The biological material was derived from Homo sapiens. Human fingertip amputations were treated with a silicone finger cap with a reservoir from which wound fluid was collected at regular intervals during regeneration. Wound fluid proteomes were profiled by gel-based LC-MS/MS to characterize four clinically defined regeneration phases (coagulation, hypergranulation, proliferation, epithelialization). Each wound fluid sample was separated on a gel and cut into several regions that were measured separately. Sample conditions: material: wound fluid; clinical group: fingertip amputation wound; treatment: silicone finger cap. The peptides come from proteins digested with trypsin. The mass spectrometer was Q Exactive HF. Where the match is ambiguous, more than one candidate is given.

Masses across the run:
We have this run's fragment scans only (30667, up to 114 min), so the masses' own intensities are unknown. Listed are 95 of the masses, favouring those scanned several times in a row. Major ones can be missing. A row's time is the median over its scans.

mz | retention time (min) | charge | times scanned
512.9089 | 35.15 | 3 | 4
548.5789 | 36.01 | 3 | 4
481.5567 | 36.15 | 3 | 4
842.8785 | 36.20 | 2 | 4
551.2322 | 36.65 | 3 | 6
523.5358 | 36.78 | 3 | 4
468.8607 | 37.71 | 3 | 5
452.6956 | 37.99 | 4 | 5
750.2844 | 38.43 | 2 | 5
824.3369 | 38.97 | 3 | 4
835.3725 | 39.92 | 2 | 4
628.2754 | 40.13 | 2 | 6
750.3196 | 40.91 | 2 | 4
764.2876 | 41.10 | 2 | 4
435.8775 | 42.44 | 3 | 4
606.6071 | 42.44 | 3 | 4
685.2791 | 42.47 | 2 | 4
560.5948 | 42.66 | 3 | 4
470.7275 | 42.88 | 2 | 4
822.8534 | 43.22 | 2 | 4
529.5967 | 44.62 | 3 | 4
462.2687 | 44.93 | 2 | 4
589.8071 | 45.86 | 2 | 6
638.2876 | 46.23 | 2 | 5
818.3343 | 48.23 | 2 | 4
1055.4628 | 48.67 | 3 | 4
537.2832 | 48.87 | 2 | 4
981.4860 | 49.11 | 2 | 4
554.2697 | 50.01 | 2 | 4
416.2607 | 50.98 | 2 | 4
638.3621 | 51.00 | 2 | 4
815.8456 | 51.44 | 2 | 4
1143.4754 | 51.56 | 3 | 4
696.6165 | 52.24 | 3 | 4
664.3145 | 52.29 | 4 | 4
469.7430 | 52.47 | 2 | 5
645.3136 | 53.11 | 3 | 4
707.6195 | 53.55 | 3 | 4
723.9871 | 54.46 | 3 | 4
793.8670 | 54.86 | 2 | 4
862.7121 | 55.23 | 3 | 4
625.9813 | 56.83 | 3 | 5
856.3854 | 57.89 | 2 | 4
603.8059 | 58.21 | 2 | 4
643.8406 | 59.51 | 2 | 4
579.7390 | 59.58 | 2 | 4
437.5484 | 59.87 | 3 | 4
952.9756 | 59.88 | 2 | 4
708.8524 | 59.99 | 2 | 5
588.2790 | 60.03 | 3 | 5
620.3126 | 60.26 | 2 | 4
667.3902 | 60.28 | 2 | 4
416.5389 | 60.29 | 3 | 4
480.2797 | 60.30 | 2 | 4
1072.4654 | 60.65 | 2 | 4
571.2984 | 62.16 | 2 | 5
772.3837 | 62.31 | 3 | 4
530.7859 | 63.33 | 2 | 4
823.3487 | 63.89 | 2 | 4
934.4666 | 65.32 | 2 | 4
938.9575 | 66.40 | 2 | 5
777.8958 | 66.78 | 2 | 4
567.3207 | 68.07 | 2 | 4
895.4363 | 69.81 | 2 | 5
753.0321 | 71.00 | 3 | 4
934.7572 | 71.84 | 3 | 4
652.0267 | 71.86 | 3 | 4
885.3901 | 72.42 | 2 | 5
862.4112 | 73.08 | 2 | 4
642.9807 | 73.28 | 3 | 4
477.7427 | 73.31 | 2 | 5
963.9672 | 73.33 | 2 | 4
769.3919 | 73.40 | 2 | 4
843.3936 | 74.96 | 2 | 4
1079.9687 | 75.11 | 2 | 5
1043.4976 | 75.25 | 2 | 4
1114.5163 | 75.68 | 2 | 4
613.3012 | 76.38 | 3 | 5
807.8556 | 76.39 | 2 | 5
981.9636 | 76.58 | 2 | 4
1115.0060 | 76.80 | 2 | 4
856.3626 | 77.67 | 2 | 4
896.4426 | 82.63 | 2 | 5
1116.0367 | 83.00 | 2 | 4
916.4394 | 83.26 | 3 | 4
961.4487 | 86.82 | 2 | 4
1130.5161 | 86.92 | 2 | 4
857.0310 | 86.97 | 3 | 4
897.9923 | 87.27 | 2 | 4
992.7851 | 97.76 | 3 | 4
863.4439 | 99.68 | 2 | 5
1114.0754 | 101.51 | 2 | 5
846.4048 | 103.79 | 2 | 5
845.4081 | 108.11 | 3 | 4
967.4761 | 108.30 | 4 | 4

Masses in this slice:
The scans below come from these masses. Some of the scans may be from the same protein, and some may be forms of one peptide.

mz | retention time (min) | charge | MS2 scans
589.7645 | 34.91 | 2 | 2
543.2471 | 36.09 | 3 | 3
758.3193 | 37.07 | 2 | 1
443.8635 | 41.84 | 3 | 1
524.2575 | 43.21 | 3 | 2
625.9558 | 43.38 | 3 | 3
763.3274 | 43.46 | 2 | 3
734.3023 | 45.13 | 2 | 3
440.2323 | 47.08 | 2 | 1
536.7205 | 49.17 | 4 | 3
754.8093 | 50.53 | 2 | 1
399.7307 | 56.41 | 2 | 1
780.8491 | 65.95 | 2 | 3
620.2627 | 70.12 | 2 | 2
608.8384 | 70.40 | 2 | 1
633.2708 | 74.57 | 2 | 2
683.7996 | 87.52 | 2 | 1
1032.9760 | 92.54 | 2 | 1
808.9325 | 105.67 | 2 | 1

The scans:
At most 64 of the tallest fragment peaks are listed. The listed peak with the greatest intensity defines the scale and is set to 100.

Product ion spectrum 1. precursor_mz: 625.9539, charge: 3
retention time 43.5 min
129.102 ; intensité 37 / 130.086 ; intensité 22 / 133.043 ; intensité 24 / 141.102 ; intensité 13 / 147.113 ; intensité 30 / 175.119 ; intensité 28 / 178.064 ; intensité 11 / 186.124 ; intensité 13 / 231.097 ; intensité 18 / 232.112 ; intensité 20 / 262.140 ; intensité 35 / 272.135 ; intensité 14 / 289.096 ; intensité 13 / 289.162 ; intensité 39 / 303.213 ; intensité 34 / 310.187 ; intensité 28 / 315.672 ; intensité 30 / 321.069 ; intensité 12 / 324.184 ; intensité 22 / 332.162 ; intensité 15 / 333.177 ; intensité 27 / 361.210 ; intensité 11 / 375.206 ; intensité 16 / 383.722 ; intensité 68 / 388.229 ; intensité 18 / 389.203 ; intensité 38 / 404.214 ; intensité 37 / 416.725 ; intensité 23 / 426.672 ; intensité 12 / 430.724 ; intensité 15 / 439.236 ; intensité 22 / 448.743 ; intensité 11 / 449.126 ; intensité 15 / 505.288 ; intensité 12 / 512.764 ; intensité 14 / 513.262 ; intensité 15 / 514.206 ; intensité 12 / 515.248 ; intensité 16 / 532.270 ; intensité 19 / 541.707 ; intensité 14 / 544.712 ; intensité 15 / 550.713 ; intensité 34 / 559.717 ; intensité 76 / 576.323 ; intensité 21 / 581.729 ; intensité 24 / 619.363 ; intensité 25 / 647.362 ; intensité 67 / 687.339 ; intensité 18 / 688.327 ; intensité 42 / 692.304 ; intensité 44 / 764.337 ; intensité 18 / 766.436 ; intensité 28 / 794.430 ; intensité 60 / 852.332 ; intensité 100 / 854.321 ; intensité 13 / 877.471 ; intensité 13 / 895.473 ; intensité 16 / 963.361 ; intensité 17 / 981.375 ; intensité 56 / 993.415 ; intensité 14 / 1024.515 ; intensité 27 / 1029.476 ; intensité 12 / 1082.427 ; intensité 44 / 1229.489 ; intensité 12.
Peptide matches: {"RYK[Carbamidomethyl]AAFTEC[Carbamidomethyl]C[Carbamidomethyl]QAADK": "65%", "[Carbamidomethyl]-RYKAAFTEC[Carbamidomethyl]C[Carbamidomethyl]QAADK": "5%", "other": "30%"}
These differ only in where the modification sits.
Peak assignments (best match): 852.332 -> y7; 647.362 -> b5; 794.430 -> b6; 981.375 -> y8; 692.304 -> y6; 1082.427 -> y9; 389.203 -> b6-17^2+; 129.102 -> y1-18; 404.214 -> y4; 262.140 -> y2; 147.113 -> y1; 315.672 -> b5-17^2+; 766.436 -> a6; 1024.515 -> b8; 333.177 -> y3; 619.363 -> a5; 133.043 -> Imm-C(cam); 324.184 -> b5^2+; 130.086 -> y1-17; 439.236 -> b7-18^2+; 576.323 -> b4; 532.270 -> y5; 231.097 -> internal TE; 963.361 -> y8-18; 515.248 -> y5-17; 895.473 -> b7; 449.126 -> internal C[Carbamidomethyl]C[Carbamidomethyl]Q; 513.262 -> b8^2+ iso1; 512.764 -> b8^2+; 289.096 -> internal C[Carbamidomethyl]Q; 877.471 -> b7-18; 505.288 -> b3; 321.069 -> internal C[Carbamidomethyl]C[Carbamidomethyl]; 1229.489 -> y10; 426.672 -> y7^2+

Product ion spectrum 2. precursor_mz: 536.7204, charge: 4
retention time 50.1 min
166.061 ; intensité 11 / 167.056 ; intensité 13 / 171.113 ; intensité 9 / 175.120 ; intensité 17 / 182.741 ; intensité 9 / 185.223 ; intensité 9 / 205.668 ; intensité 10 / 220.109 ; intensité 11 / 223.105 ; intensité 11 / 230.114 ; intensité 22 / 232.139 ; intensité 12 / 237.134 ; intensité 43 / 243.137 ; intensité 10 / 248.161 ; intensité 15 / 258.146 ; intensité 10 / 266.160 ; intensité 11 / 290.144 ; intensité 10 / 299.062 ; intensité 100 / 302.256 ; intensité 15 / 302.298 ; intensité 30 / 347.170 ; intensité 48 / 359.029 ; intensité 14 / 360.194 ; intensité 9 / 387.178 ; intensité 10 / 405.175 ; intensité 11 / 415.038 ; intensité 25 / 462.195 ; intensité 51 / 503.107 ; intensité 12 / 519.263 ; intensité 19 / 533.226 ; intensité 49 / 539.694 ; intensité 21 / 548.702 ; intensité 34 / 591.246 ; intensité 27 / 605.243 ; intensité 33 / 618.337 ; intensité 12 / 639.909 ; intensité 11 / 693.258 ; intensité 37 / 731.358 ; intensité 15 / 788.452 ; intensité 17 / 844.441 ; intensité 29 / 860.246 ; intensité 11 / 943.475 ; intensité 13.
Peptide matches: {"VHTEC[Carbamidomethyl]C[Carbamidomethyl]HGDLLEC[Carbamidomethyl]ADD[Carbamidomethyl]R": "65%", "VHTEC[Carbamidomethyl]C[Carbamidomethyl]HGDLLEC[Carbamidomethyl]AD[Carbamidomethyl]DR": "10%", "other": "25%"}
These differ only in where the modification sits.
Peak assignments (best match): 462.195 -> y3; 533.226 -> y4; 347.170 -> y2; 237.134 -> b2; 693.258 -> y5; 548.702 -> b9^2+; 605.243 -> b10^2+; 539.694 -> b9-18^2+; 175.120 -> y1

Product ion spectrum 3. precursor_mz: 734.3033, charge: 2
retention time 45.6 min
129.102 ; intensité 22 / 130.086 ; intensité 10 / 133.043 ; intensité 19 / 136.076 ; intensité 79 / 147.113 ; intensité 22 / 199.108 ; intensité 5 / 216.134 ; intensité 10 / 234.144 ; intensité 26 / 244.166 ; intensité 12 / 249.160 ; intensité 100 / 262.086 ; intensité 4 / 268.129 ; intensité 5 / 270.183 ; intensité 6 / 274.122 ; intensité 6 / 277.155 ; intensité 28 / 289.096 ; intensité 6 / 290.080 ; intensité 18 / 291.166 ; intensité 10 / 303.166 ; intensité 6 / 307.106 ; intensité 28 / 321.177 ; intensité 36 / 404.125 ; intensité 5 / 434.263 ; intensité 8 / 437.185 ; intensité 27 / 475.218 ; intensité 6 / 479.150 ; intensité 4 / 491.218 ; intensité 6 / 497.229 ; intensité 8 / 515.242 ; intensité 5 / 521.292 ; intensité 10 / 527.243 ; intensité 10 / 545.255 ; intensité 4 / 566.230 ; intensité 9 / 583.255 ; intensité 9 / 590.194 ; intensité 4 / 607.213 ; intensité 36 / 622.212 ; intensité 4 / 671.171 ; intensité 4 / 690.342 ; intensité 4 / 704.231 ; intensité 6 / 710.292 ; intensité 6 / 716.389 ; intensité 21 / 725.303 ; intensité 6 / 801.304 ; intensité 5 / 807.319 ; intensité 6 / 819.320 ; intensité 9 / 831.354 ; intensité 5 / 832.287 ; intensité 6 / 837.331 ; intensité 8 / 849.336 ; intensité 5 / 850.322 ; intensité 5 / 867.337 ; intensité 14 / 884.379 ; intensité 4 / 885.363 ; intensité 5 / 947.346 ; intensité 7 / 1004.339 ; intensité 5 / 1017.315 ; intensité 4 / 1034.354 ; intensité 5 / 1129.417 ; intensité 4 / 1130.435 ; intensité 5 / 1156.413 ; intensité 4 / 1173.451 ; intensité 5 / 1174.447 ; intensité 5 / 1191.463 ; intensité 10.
Peptide matches: {"YIC[Carbamidomethyl]ENQDSISSK + an aluminium ion in place of three protons (+23.958 Da) (site open)": "90%"}
Peak assignments: 249.160 -> a2; 136.076 -> Imm-Y; 321.177 -> y3; 277.155 -> b2; 437.185 -> b3; 234.144 -> y2; 147.113 -> y1; 129.102 -> y1-18; 133.043 -> Imm-C(cam); 1191.463 -> y10; 216.134 -> y2-18; 521.292 -> y5; 130.086 -> y1-17; 434.263 -> y4; 725.303 -> parent-18^2+; 274.122 -> internal IC[Carbamidomethyl]; 832.287 -> b6; 303.166 -> y3-18; 704.231 -> b5; 1034.354 -> b8; 1174.447 -> y10-18 iso1; 1173.451 -> y10-18; 1017.315 -> b8-17; 1129.417 -> b9-18; 590.194 -> b4

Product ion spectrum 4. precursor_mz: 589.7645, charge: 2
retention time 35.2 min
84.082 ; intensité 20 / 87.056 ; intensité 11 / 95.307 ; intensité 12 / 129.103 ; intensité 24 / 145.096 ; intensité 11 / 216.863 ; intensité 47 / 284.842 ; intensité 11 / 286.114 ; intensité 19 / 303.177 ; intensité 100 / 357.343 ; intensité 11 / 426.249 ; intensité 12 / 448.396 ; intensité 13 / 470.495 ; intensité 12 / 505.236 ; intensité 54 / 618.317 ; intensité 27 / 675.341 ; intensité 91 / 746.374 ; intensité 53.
Peptide matches: {"NGNM[Oxidation]AGISDQR": "99%"}
Peak assignments: 303.177 -> y2; 675.341 -> y6; 505.236 -> y4; 746.374 -> y7; 618.317 -> y5; 286.114 -> b3; 87.056 -> a1

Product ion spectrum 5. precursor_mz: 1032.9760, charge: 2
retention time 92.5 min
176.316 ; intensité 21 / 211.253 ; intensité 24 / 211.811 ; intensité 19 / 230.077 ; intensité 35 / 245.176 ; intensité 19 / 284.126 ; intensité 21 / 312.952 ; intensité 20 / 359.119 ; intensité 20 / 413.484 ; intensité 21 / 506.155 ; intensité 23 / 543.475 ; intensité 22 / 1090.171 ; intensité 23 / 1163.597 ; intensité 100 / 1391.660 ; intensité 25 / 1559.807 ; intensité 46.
Peptide matches: {"NDEM[Oxidation]PADLPSLAADFVESK": "60%", "other": "40%"}
Peak assignments: 1163.597 -> y11; 1559.807 -> y15; 230.077 -> b2; 506.155 -> b4; 284.126 -> internal PAD; 359.119 -> b3

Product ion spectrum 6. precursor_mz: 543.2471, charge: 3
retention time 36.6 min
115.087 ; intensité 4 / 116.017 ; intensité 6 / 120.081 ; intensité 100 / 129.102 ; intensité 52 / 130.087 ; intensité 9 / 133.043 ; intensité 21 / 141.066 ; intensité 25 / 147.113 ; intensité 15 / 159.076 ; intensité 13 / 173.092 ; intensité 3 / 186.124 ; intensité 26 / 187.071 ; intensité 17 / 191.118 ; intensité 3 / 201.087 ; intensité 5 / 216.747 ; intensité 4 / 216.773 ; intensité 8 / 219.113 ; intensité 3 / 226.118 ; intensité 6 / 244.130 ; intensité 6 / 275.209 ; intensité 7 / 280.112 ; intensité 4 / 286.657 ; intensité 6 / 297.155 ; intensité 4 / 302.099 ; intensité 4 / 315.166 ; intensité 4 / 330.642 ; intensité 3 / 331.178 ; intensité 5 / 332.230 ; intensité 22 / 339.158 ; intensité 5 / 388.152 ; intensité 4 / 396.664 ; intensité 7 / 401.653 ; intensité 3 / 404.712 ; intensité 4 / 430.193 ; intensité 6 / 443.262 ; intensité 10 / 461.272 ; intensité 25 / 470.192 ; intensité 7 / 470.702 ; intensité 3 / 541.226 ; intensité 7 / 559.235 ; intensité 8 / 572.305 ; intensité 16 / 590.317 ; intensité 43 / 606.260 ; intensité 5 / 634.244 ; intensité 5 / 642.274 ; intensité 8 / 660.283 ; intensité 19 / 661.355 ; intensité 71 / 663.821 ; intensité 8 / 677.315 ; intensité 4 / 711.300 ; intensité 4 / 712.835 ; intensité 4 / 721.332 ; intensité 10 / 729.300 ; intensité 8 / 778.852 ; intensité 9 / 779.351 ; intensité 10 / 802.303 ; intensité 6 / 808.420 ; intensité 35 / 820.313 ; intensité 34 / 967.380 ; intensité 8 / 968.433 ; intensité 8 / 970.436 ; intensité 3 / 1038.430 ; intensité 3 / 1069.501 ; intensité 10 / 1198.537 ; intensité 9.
Peptide matches: {"ADDKETC[Carbamidomethyl]FAEEGKK": "99%"}
Peak assignments: 120.081 -> Imm-F; 661.355 -> y6; 129.102 -> y1-18; 590.317 -> y5; 808.420 -> y7; 820.313 -> b7; 186.124 -> internal GK; 461.272 -> y4; 332.230 -> y3; 133.043 -> Imm-C(cam); 660.283 -> b6; 187.071 -> b2; 572.305 -> y5-18; 147.113 -> y1; 159.076 -> a2; 779.351 -> y13^2+ iso1; 443.262 -> y4-18; 1069.501 -> y9; 721.332 -> y12^2+; 130.087 -> y1-17; 778.852 -> y13^2+; 1198.537 -> y10; 559.235 -> b5; 642.274 -> b6-18; 663.821 -> y11^2+; 967.380 -> b8; 541.226 -> b5-18; 275.209 -> y2; 244.130 -> internal DK; 802.303 -> b7-18; 430.193 -> b4; 286.657 -> y5-18^2+; 201.087 -> internal AE; 331.178 -> y6^2+; 315.166 -> internal EGK; 297.155 -> internal EGK-18; 404.712 -> y7^2+; 302.099 -> b3; 219.113 -> internal FA; 173.092 -> internal AE-28; 1038.430 -> b9; 191.118 -> internal FA-28; 401.653 -> b7-18^2+; 330.642 -> b6^2+

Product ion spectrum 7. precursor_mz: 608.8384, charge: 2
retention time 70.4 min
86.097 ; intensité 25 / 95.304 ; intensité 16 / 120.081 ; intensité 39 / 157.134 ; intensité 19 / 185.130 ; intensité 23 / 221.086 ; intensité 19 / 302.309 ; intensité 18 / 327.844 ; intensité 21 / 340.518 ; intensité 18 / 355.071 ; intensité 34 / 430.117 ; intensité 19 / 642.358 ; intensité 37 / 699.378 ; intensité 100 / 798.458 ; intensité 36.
Peptide matches: {"AIFSVGPVSPSR": "90%"}
Peak assignments: 699.378 -> y7; 120.081 -> Imm-F; 642.358 -> y6; 798.458 -> y8; 86.097 -> Imm-L/I; 185.130 -> b2; 157.134 -> a2

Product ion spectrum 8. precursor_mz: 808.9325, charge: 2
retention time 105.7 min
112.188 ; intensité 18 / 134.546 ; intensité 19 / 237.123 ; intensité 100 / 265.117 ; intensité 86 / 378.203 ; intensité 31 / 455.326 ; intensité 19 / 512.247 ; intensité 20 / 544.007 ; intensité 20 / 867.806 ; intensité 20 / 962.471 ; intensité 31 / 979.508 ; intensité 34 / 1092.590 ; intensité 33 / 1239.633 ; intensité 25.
Peptide matches: {"TYLFLQEYLDAIK": "90%"}
Peak assignments: 237.123 -> a2; 265.117 -> b2; 979.508 -> y8; 1092.590 -> y9; 378.203 -> b3; 962.471 -> y8-17

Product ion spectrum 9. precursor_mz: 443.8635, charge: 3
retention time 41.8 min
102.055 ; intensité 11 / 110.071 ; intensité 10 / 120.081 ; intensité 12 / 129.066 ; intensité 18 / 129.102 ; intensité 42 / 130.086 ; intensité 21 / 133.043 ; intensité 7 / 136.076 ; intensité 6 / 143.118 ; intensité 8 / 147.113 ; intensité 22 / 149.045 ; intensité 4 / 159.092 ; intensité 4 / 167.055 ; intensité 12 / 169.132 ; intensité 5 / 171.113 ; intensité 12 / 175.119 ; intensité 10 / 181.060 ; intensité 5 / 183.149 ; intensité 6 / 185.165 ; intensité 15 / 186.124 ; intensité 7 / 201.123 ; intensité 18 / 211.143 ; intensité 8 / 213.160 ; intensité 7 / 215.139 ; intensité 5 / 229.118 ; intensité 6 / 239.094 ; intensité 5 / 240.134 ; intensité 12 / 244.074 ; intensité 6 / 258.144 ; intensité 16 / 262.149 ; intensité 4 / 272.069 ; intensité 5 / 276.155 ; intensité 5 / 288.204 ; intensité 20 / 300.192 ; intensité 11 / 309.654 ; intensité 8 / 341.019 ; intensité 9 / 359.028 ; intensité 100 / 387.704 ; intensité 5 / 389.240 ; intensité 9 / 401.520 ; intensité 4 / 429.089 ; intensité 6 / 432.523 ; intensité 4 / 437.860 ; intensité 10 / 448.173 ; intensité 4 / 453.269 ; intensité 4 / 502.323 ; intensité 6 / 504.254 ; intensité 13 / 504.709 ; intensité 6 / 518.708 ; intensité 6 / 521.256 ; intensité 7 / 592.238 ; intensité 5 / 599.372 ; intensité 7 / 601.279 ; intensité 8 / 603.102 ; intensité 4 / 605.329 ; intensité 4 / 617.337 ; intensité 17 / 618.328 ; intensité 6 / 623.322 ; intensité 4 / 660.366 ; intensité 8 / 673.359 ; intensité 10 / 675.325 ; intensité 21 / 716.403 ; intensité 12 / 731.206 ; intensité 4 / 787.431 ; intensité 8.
Peptide matches: {"EC[Carbamidomethyl]C[Carbamidomethyl]EKPLLEK, carrying an aluminium ion in place of three protons (+23.958 Da) at an undetermined site": "90%"}
Peak assignments: 129.102 -> y1-18; 147.113 -> y1; 130.086 -> y1-17; 258.144 -> y2-18; 300.192 -> y5^2+; 102.055 -> Imm-E; 437.860 -> parent-18^3+; 389.240 -> y3; 599.372 -> y5; 133.043 -> Imm-C(cam); 518.708 -> b8-18^2+; 502.323 -> y4; 592.238 -> b9^2+; 276.155 -> y2; 731.206 -> b5

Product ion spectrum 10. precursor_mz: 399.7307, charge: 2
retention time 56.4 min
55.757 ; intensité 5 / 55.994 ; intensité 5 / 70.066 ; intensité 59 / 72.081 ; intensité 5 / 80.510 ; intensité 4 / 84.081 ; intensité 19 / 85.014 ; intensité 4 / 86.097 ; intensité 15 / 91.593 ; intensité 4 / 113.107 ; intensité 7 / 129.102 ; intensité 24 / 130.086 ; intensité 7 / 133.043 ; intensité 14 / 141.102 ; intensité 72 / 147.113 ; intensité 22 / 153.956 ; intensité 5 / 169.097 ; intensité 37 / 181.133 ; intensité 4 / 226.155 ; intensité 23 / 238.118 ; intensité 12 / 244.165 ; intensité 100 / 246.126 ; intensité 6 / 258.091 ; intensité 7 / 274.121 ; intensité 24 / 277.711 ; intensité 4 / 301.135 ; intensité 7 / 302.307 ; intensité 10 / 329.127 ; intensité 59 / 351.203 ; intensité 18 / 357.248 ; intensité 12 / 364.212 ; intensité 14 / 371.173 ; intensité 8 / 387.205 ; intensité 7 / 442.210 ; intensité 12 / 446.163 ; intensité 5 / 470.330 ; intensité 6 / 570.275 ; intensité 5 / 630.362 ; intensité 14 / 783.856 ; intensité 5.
Peptide matches: {"[Delta:H(2)C(2)]-AAC[Carbamidomethyl]LLPK": "90%"}
Peak assignments: 244.165 -> y2; 141.102 -> a2; 329.127 -> b3; 70.066 -> Imm-P; 169.097 -> b2; 129.102 -> y1-18; 274.121 -> internal C[Carbamidomethyl]L; 226.155 -> y2-18; 147.113 -> y1; 84.081 -> Imm-K-17; 351.203 -> y6^2+; 86.097 -> Imm-L/I; 133.043 -> Imm-C(cam); 630.362 -> y5; 357.248 -> y3; 442.210 -> b4; 301.135 -> a3; 130.086 -> y1-17; 387.205 -> internal C[Carbamidomethyl]LL; 470.330 -> y4; 246.126 -> internal C[Carbamidomethyl]L-28

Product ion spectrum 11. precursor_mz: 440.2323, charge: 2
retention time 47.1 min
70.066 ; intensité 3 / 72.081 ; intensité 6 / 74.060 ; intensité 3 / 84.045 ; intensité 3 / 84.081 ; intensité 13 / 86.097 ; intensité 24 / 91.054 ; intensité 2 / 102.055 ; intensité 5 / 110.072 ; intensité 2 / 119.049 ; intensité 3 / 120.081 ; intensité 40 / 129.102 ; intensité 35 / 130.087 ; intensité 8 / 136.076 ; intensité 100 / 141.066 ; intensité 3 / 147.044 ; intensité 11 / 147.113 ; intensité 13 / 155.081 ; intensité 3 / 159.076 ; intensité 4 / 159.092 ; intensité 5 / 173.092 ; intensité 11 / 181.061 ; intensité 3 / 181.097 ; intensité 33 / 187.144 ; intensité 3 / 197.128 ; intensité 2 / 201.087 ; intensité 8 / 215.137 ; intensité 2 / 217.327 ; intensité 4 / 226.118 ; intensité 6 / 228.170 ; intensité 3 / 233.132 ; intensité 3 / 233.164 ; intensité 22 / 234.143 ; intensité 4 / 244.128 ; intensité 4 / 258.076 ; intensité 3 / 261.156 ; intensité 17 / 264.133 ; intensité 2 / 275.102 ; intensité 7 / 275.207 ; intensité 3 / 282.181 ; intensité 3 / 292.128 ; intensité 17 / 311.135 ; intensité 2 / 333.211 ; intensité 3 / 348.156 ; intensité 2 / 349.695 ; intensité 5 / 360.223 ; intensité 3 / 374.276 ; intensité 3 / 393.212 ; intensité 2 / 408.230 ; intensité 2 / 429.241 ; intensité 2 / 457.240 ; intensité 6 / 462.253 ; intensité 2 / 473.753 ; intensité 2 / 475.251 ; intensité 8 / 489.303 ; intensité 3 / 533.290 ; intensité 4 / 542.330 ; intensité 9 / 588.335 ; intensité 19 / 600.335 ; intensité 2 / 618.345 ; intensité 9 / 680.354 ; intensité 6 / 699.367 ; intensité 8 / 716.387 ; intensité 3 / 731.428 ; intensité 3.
Peptide matches: {"YQIS[Formyl]VNK": "90%"}
Peak assignments: 136.076 -> Imm-Y; 129.102 -> y1-18; 86.097 -> Imm-L/I; 588.335 -> y5; 292.128 -> b2; 261.156 -> y2; 147.113 -> y1; 84.081 -> Imm-K-17; 130.087 -> y1-17; 475.251 -> y4; 699.367 -> y6-17; 275.102 -> b2-17; 72.081 -> Imm-V; 457.240 -> y4-18; 349.695 -> y6-18^2+; 244.128 -> y2-17; 360.223 -> y3; 84.045 -> Imm-Q-17; 716.387 -> y6; 264.133 -> a2

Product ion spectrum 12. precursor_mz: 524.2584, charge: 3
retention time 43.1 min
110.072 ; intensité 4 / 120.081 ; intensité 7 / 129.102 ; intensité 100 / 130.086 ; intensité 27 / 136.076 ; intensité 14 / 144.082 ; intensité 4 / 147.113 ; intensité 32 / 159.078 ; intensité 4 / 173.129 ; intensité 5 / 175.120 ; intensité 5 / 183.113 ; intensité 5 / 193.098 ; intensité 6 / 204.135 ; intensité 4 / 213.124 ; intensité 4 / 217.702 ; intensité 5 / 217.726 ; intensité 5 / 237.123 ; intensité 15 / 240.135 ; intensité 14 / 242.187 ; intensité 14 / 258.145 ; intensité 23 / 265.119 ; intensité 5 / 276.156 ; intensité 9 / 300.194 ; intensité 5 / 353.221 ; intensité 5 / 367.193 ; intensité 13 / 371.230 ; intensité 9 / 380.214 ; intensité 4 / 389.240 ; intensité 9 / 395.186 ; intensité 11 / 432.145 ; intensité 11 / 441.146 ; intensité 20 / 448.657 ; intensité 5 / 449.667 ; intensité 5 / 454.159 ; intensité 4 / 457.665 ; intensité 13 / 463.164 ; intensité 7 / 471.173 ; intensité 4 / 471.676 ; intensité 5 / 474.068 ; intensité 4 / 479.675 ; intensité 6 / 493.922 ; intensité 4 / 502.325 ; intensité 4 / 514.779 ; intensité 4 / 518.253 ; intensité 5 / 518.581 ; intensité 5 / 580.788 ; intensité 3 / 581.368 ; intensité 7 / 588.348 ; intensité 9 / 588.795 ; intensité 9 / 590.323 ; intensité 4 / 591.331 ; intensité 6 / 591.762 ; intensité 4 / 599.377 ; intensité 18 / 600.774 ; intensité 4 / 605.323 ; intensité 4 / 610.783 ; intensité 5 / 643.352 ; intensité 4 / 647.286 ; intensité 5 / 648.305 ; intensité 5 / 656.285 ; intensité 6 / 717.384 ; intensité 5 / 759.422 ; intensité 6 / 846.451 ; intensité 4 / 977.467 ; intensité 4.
Against scan 9, this peptide measures about 241.18 Da heavier. Recurring here: that scan's y1, y2, y3, y4, y5 and y5^2+.
Peptide matches: {"LKEC[Carbamidomethyl]C[Carbamidomethyl]EKPLLEK, carrying an aluminium ion in place of three protons (+23.958 Da) at an undetermined site": "90%"}
Peak assignments: 129.102 -> y1-18; 147.113 -> y1; 130.086 -> y1-17; 258.145 -> y2-18; 599.377 -> y5; 242.187 -> b2; 367.193 -> a3; 395.186 -> b3; 588.795 -> y9^2+; 371.230 -> y3-18; 276.156 -> y2; 389.240 -> y3; 581.368 -> y5-18; 656.285 -> y10-18^2+; 518.253 -> parent-18^3+; 648.305 -> b10^2+; 518.581 -> parent-17^3+; 300.194 -> y5^2+; 591.762 -> b9^2+; 474.068 -> internal E[Cation:Al]C[Carbamidomethyl]C[Carbamidomethyl]; 502.325 -> y4

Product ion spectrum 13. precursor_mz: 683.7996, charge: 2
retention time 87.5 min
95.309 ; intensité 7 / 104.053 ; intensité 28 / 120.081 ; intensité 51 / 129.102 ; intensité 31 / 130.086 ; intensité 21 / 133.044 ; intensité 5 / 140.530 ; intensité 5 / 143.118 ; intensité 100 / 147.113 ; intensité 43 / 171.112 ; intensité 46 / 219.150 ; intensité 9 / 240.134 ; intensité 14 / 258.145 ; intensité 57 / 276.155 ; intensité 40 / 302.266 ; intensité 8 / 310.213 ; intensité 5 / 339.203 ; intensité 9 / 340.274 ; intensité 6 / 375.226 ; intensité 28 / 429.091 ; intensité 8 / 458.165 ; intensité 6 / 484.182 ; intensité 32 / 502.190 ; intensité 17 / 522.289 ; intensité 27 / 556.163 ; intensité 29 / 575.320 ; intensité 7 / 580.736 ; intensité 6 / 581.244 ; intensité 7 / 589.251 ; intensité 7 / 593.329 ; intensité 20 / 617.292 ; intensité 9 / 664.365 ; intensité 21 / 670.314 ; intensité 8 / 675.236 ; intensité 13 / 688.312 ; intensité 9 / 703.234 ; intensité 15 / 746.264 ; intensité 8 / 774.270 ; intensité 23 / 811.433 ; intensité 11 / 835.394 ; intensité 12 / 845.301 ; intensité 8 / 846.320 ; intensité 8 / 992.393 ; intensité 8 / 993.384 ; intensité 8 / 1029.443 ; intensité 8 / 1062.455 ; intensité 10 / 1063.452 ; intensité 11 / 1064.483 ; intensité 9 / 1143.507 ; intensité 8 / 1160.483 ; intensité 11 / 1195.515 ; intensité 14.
Peptide matches: {"AVMDDFAAFVEK + an aluminium ion in place of three protons (+23.958 Da) (site open)": "90%"}
Peak assignments: 143.118 -> a2; 258.145 -> y2-18; 120.081 -> Imm-F; 171.112 -> b2; 147.113 -> y1; 276.155 -> y2; 129.102 -> y1-18; 556.163 -> b5; 104.053 -> Imm-M; 375.226 -> y3; 522.289 -> y4; 774.270 -> b7; 130.086 -> y1-17; 664.365 -> y6; 593.329 -> y5; 703.234 -> b6; 675.236 -> a6; 811.433 -> y7; 845.301 -> b8; 575.320 -> y5-18

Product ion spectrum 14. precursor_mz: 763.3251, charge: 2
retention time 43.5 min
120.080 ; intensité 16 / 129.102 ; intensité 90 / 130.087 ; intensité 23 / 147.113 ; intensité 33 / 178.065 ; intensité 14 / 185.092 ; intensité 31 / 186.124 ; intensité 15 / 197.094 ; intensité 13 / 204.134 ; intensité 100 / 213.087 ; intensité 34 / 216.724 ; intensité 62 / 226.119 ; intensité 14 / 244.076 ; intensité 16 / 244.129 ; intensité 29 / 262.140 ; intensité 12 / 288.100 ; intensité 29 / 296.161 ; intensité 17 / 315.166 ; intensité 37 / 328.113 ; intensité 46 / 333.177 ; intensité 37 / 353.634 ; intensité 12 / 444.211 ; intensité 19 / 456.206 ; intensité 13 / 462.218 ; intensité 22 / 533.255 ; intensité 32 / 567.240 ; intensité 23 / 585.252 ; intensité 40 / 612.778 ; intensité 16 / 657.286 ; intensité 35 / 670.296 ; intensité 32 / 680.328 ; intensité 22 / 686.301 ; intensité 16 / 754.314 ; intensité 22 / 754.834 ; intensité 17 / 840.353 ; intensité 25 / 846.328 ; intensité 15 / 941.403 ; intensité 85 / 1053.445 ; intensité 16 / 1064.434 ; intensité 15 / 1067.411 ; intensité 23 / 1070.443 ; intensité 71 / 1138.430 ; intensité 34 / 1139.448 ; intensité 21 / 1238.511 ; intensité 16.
Peptide matches: {"[Delta:H(2)C(2)]-ADDKETC[Carbamidomethyl]FAEEGK": "90%"}
Peak assignments: 204.134 -> y2; 129.102 -> y1-18; 941.403 -> y8; 1070.443 -> y9; 328.113 -> b3; 585.252 -> b5; 315.166 -> y3-18; 333.177 -> y3; 657.286 -> y11^2+; 213.087 -> b2; 147.113 -> y1; 533.255 -> y5; 185.092 -> a2; 244.129 -> internal DK; 840.353 -> y7; 130.087 -> y1-17; 567.240 -> b5-18; 754.314 -> parent-18^2+; 462.218 -> y4; 680.328 -> y6; 444.211 -> y4-18; 120.080 -> Imm-F; 686.301 -> b6; 186.124 -> y2-18; 846.328 -> b7; 1064.434 -> b9; 456.206 -> b4

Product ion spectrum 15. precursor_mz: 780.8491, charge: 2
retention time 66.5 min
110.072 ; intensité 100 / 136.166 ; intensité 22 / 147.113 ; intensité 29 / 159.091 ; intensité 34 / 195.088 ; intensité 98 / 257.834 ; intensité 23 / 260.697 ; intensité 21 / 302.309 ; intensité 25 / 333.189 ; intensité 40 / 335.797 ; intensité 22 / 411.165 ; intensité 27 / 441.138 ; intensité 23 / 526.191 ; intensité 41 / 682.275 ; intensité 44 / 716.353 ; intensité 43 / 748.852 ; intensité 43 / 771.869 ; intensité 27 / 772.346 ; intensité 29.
Peptide matches: {"HGTDDGVVWM[Oxidation]NWK": "98%"}
Peak assignments: 110.072 -> Imm-H; 195.088 -> b2; 682.275 -> b7; 716.353 -> y5-64; 748.852 -> parent-64^2+; 526.191 -> b5; 333.189 -> y2; 159.091 -> Imm-W; 147.113 -> y1; 772.346 -> parent-17^2+; 411.165 -> b4

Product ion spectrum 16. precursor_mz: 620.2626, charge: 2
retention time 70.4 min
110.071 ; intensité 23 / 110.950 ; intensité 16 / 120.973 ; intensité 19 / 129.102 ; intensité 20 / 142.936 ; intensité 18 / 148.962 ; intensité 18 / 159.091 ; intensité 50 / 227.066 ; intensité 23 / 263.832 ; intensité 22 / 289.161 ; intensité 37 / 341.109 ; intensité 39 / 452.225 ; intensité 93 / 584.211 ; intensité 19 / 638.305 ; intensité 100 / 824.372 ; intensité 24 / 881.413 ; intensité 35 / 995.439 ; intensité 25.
Peptide matches: {"EDGGGWWYNR": "99%"}
Peak assignments: 638.305 -> y4; 452.225 -> y3; 159.091 -> Imm-W; 341.109 -> b4-18; 289.161 -> y2; 881.413 -> y6; 995.439 -> y8; 824.372 -> y5; 227.066 -> b2-18; 584.211 -> b6-18

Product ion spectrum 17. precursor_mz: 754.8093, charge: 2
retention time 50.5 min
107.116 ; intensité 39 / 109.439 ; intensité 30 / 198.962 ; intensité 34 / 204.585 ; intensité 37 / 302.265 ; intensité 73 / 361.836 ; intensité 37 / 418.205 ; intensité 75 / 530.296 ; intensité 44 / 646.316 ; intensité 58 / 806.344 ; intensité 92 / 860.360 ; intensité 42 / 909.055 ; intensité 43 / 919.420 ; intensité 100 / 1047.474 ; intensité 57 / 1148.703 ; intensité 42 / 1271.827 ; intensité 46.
Peptide matches: {"GDEC[Carbamidomethyl]QLC[Carbamidomethyl]EVENR": "90%"}
Peak assignments: 919.420 -> y7; 806.344 -> y6; 418.205 -> y3; 646.316 -> y5; 1047.474 -> y8

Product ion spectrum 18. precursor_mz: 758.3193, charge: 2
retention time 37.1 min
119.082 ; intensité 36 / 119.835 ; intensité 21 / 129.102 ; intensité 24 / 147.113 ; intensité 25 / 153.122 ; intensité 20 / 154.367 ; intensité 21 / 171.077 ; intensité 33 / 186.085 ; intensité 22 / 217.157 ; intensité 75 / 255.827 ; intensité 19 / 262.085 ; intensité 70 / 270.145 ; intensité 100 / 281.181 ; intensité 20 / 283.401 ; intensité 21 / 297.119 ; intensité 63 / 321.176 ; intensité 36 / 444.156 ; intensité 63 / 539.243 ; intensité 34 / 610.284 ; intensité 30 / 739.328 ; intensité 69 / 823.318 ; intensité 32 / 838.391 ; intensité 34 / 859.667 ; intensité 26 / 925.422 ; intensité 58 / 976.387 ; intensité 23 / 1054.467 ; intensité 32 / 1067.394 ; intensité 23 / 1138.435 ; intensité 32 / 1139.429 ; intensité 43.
Peptide matches: {"EGQM[Oxidation]ESVEAAM[Oxidation]SSK": "99%"}
Peak assignments: 739.328 -> y7; 444.156 -> b4-18; 297.119 -> b3-18; 925.422 -> y9; 321.176 -> y3; 539.243 -> y5; 838.391 -> y8; 1054.467 -> y10; 610.284 -> y6; 147.113 -> y1; 129.102 -> y1-18; 186.085 -> internal GQ

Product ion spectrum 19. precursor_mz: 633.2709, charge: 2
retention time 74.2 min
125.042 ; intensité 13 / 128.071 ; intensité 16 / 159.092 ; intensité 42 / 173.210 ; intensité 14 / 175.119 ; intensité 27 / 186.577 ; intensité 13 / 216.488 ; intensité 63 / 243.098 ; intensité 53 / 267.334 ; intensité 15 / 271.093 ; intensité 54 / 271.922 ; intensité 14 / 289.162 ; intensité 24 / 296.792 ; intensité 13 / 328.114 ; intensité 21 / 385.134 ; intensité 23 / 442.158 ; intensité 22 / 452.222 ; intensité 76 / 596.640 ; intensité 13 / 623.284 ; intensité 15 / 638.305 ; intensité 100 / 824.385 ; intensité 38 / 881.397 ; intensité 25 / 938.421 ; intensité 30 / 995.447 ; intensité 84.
Against scan 16, this peptide measures about 26.02 Da heavier. Shared peaks include scan 16's y2, y3, y4, y5, y6 and y8.
Peptide matches: {"[Delta:H(2)C(2)]-EDGGGWWYNR": "90%"}
Peak assignments: 638.305 -> y4; 995.447 -> y8; 452.222 -> y3; 271.093 -> b2; 243.098 -> a2; 159.092 -> Imm-W; 824.385 -> y5; 938.421 -> y7; 175.119 -> y1; 881.397 -> y6; 289.162 -> y2; 385.134 -> b4; 442.158 -> b5; 328.114 -> b3; 128.071 -> a1

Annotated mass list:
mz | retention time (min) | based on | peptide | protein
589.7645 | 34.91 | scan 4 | NGNM[Oxidation]AGISDQR | SERPIND1
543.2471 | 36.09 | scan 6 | ADDKETC[Carbamidomethyl]FAEEGKK | ALB
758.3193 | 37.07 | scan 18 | EGQM[Oxidation]ESVEAAM[Oxidation]SSK | SERPINA7
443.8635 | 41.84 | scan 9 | EC[Carbamidomethyl]C[Carbamidomethyl]EKPLLEK plus an aluminium ion in place of three protons (+23.958 Da), site not determined | ALB
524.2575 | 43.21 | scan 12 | LKEC[Carbamidomethyl]C[Carbamidomethyl]EKPLLEK and an aluminium ion in place of three protons (+23.958 Da), position not fixed by the fragments | ALB
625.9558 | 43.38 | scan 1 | RYK[Carbamidomethyl]AAFTEC[Carbamidomethyl]C[Carbamidomethyl]QAADK (uncertain) | ALB, if the peptide is right
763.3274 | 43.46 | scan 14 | [Delta:H(2)C(2)]-ADDKETC[Carbamidomethyl]FAEEGK | ALB
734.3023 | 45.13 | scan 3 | YIC[Carbamidomethyl]ENQDSISSK with an aluminium ion in place of three protons (+23.958 Da); the site is not settled | ALB
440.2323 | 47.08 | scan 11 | YQIS[Formyl]VNK | FGB
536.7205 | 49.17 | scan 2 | VHTEC[Carbamidomethyl]C[Carbamidomethyl]HGDLLEC[Carbamidomethyl]ADD[Carbamidomethyl]R (uncertain) | ALB, if the peptide is right
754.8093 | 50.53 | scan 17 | GDEC[Carbamidomethyl]QLC[Carbamidomethyl]EVENR | ATRN
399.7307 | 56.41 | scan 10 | [Delta:H(2)C(2)]-AAC[Carbamidomethyl]LLPK | ALB
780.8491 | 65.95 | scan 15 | HGTDDGVVWM[Oxidation]NWK | FGB
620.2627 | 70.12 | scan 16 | EDGGGWWYNR | FGB
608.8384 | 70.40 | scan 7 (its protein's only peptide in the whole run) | AIFSVGPVSPSR | LILRA3 (or a close relative) (rests on one peptide)
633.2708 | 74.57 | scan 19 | [Delta:H(2)C(2)]-EDGGGWWYNR | FGB
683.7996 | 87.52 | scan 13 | AVMDDFAAFVEK + an aluminium ion in place of three protons (+23.958 Da) (site open) | ALB
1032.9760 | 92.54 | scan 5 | NDEM[Oxidation]PADLPSLAADFVESK (uncertain) | ALB, if the peptide is right
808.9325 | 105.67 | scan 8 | TYLFLQEYLDAIK | SERPINB3

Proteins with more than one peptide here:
- Scans 3, 6, 9, 10, 12, 13 and 14: 7 peptides of Albumin (ALB, P02768). These scans cover residues 199-205, 287-310, 570-581 and 585-598 of its 609 residues. Scans 1, 2 and 5 may belong here too.
- Scans 11, 15, 16 and 19: 3 peptides of Fibrinogen beta chain (FGB, P02675). These scans cover residues 368-374, 427-436 and 459-471 of its 491 residues.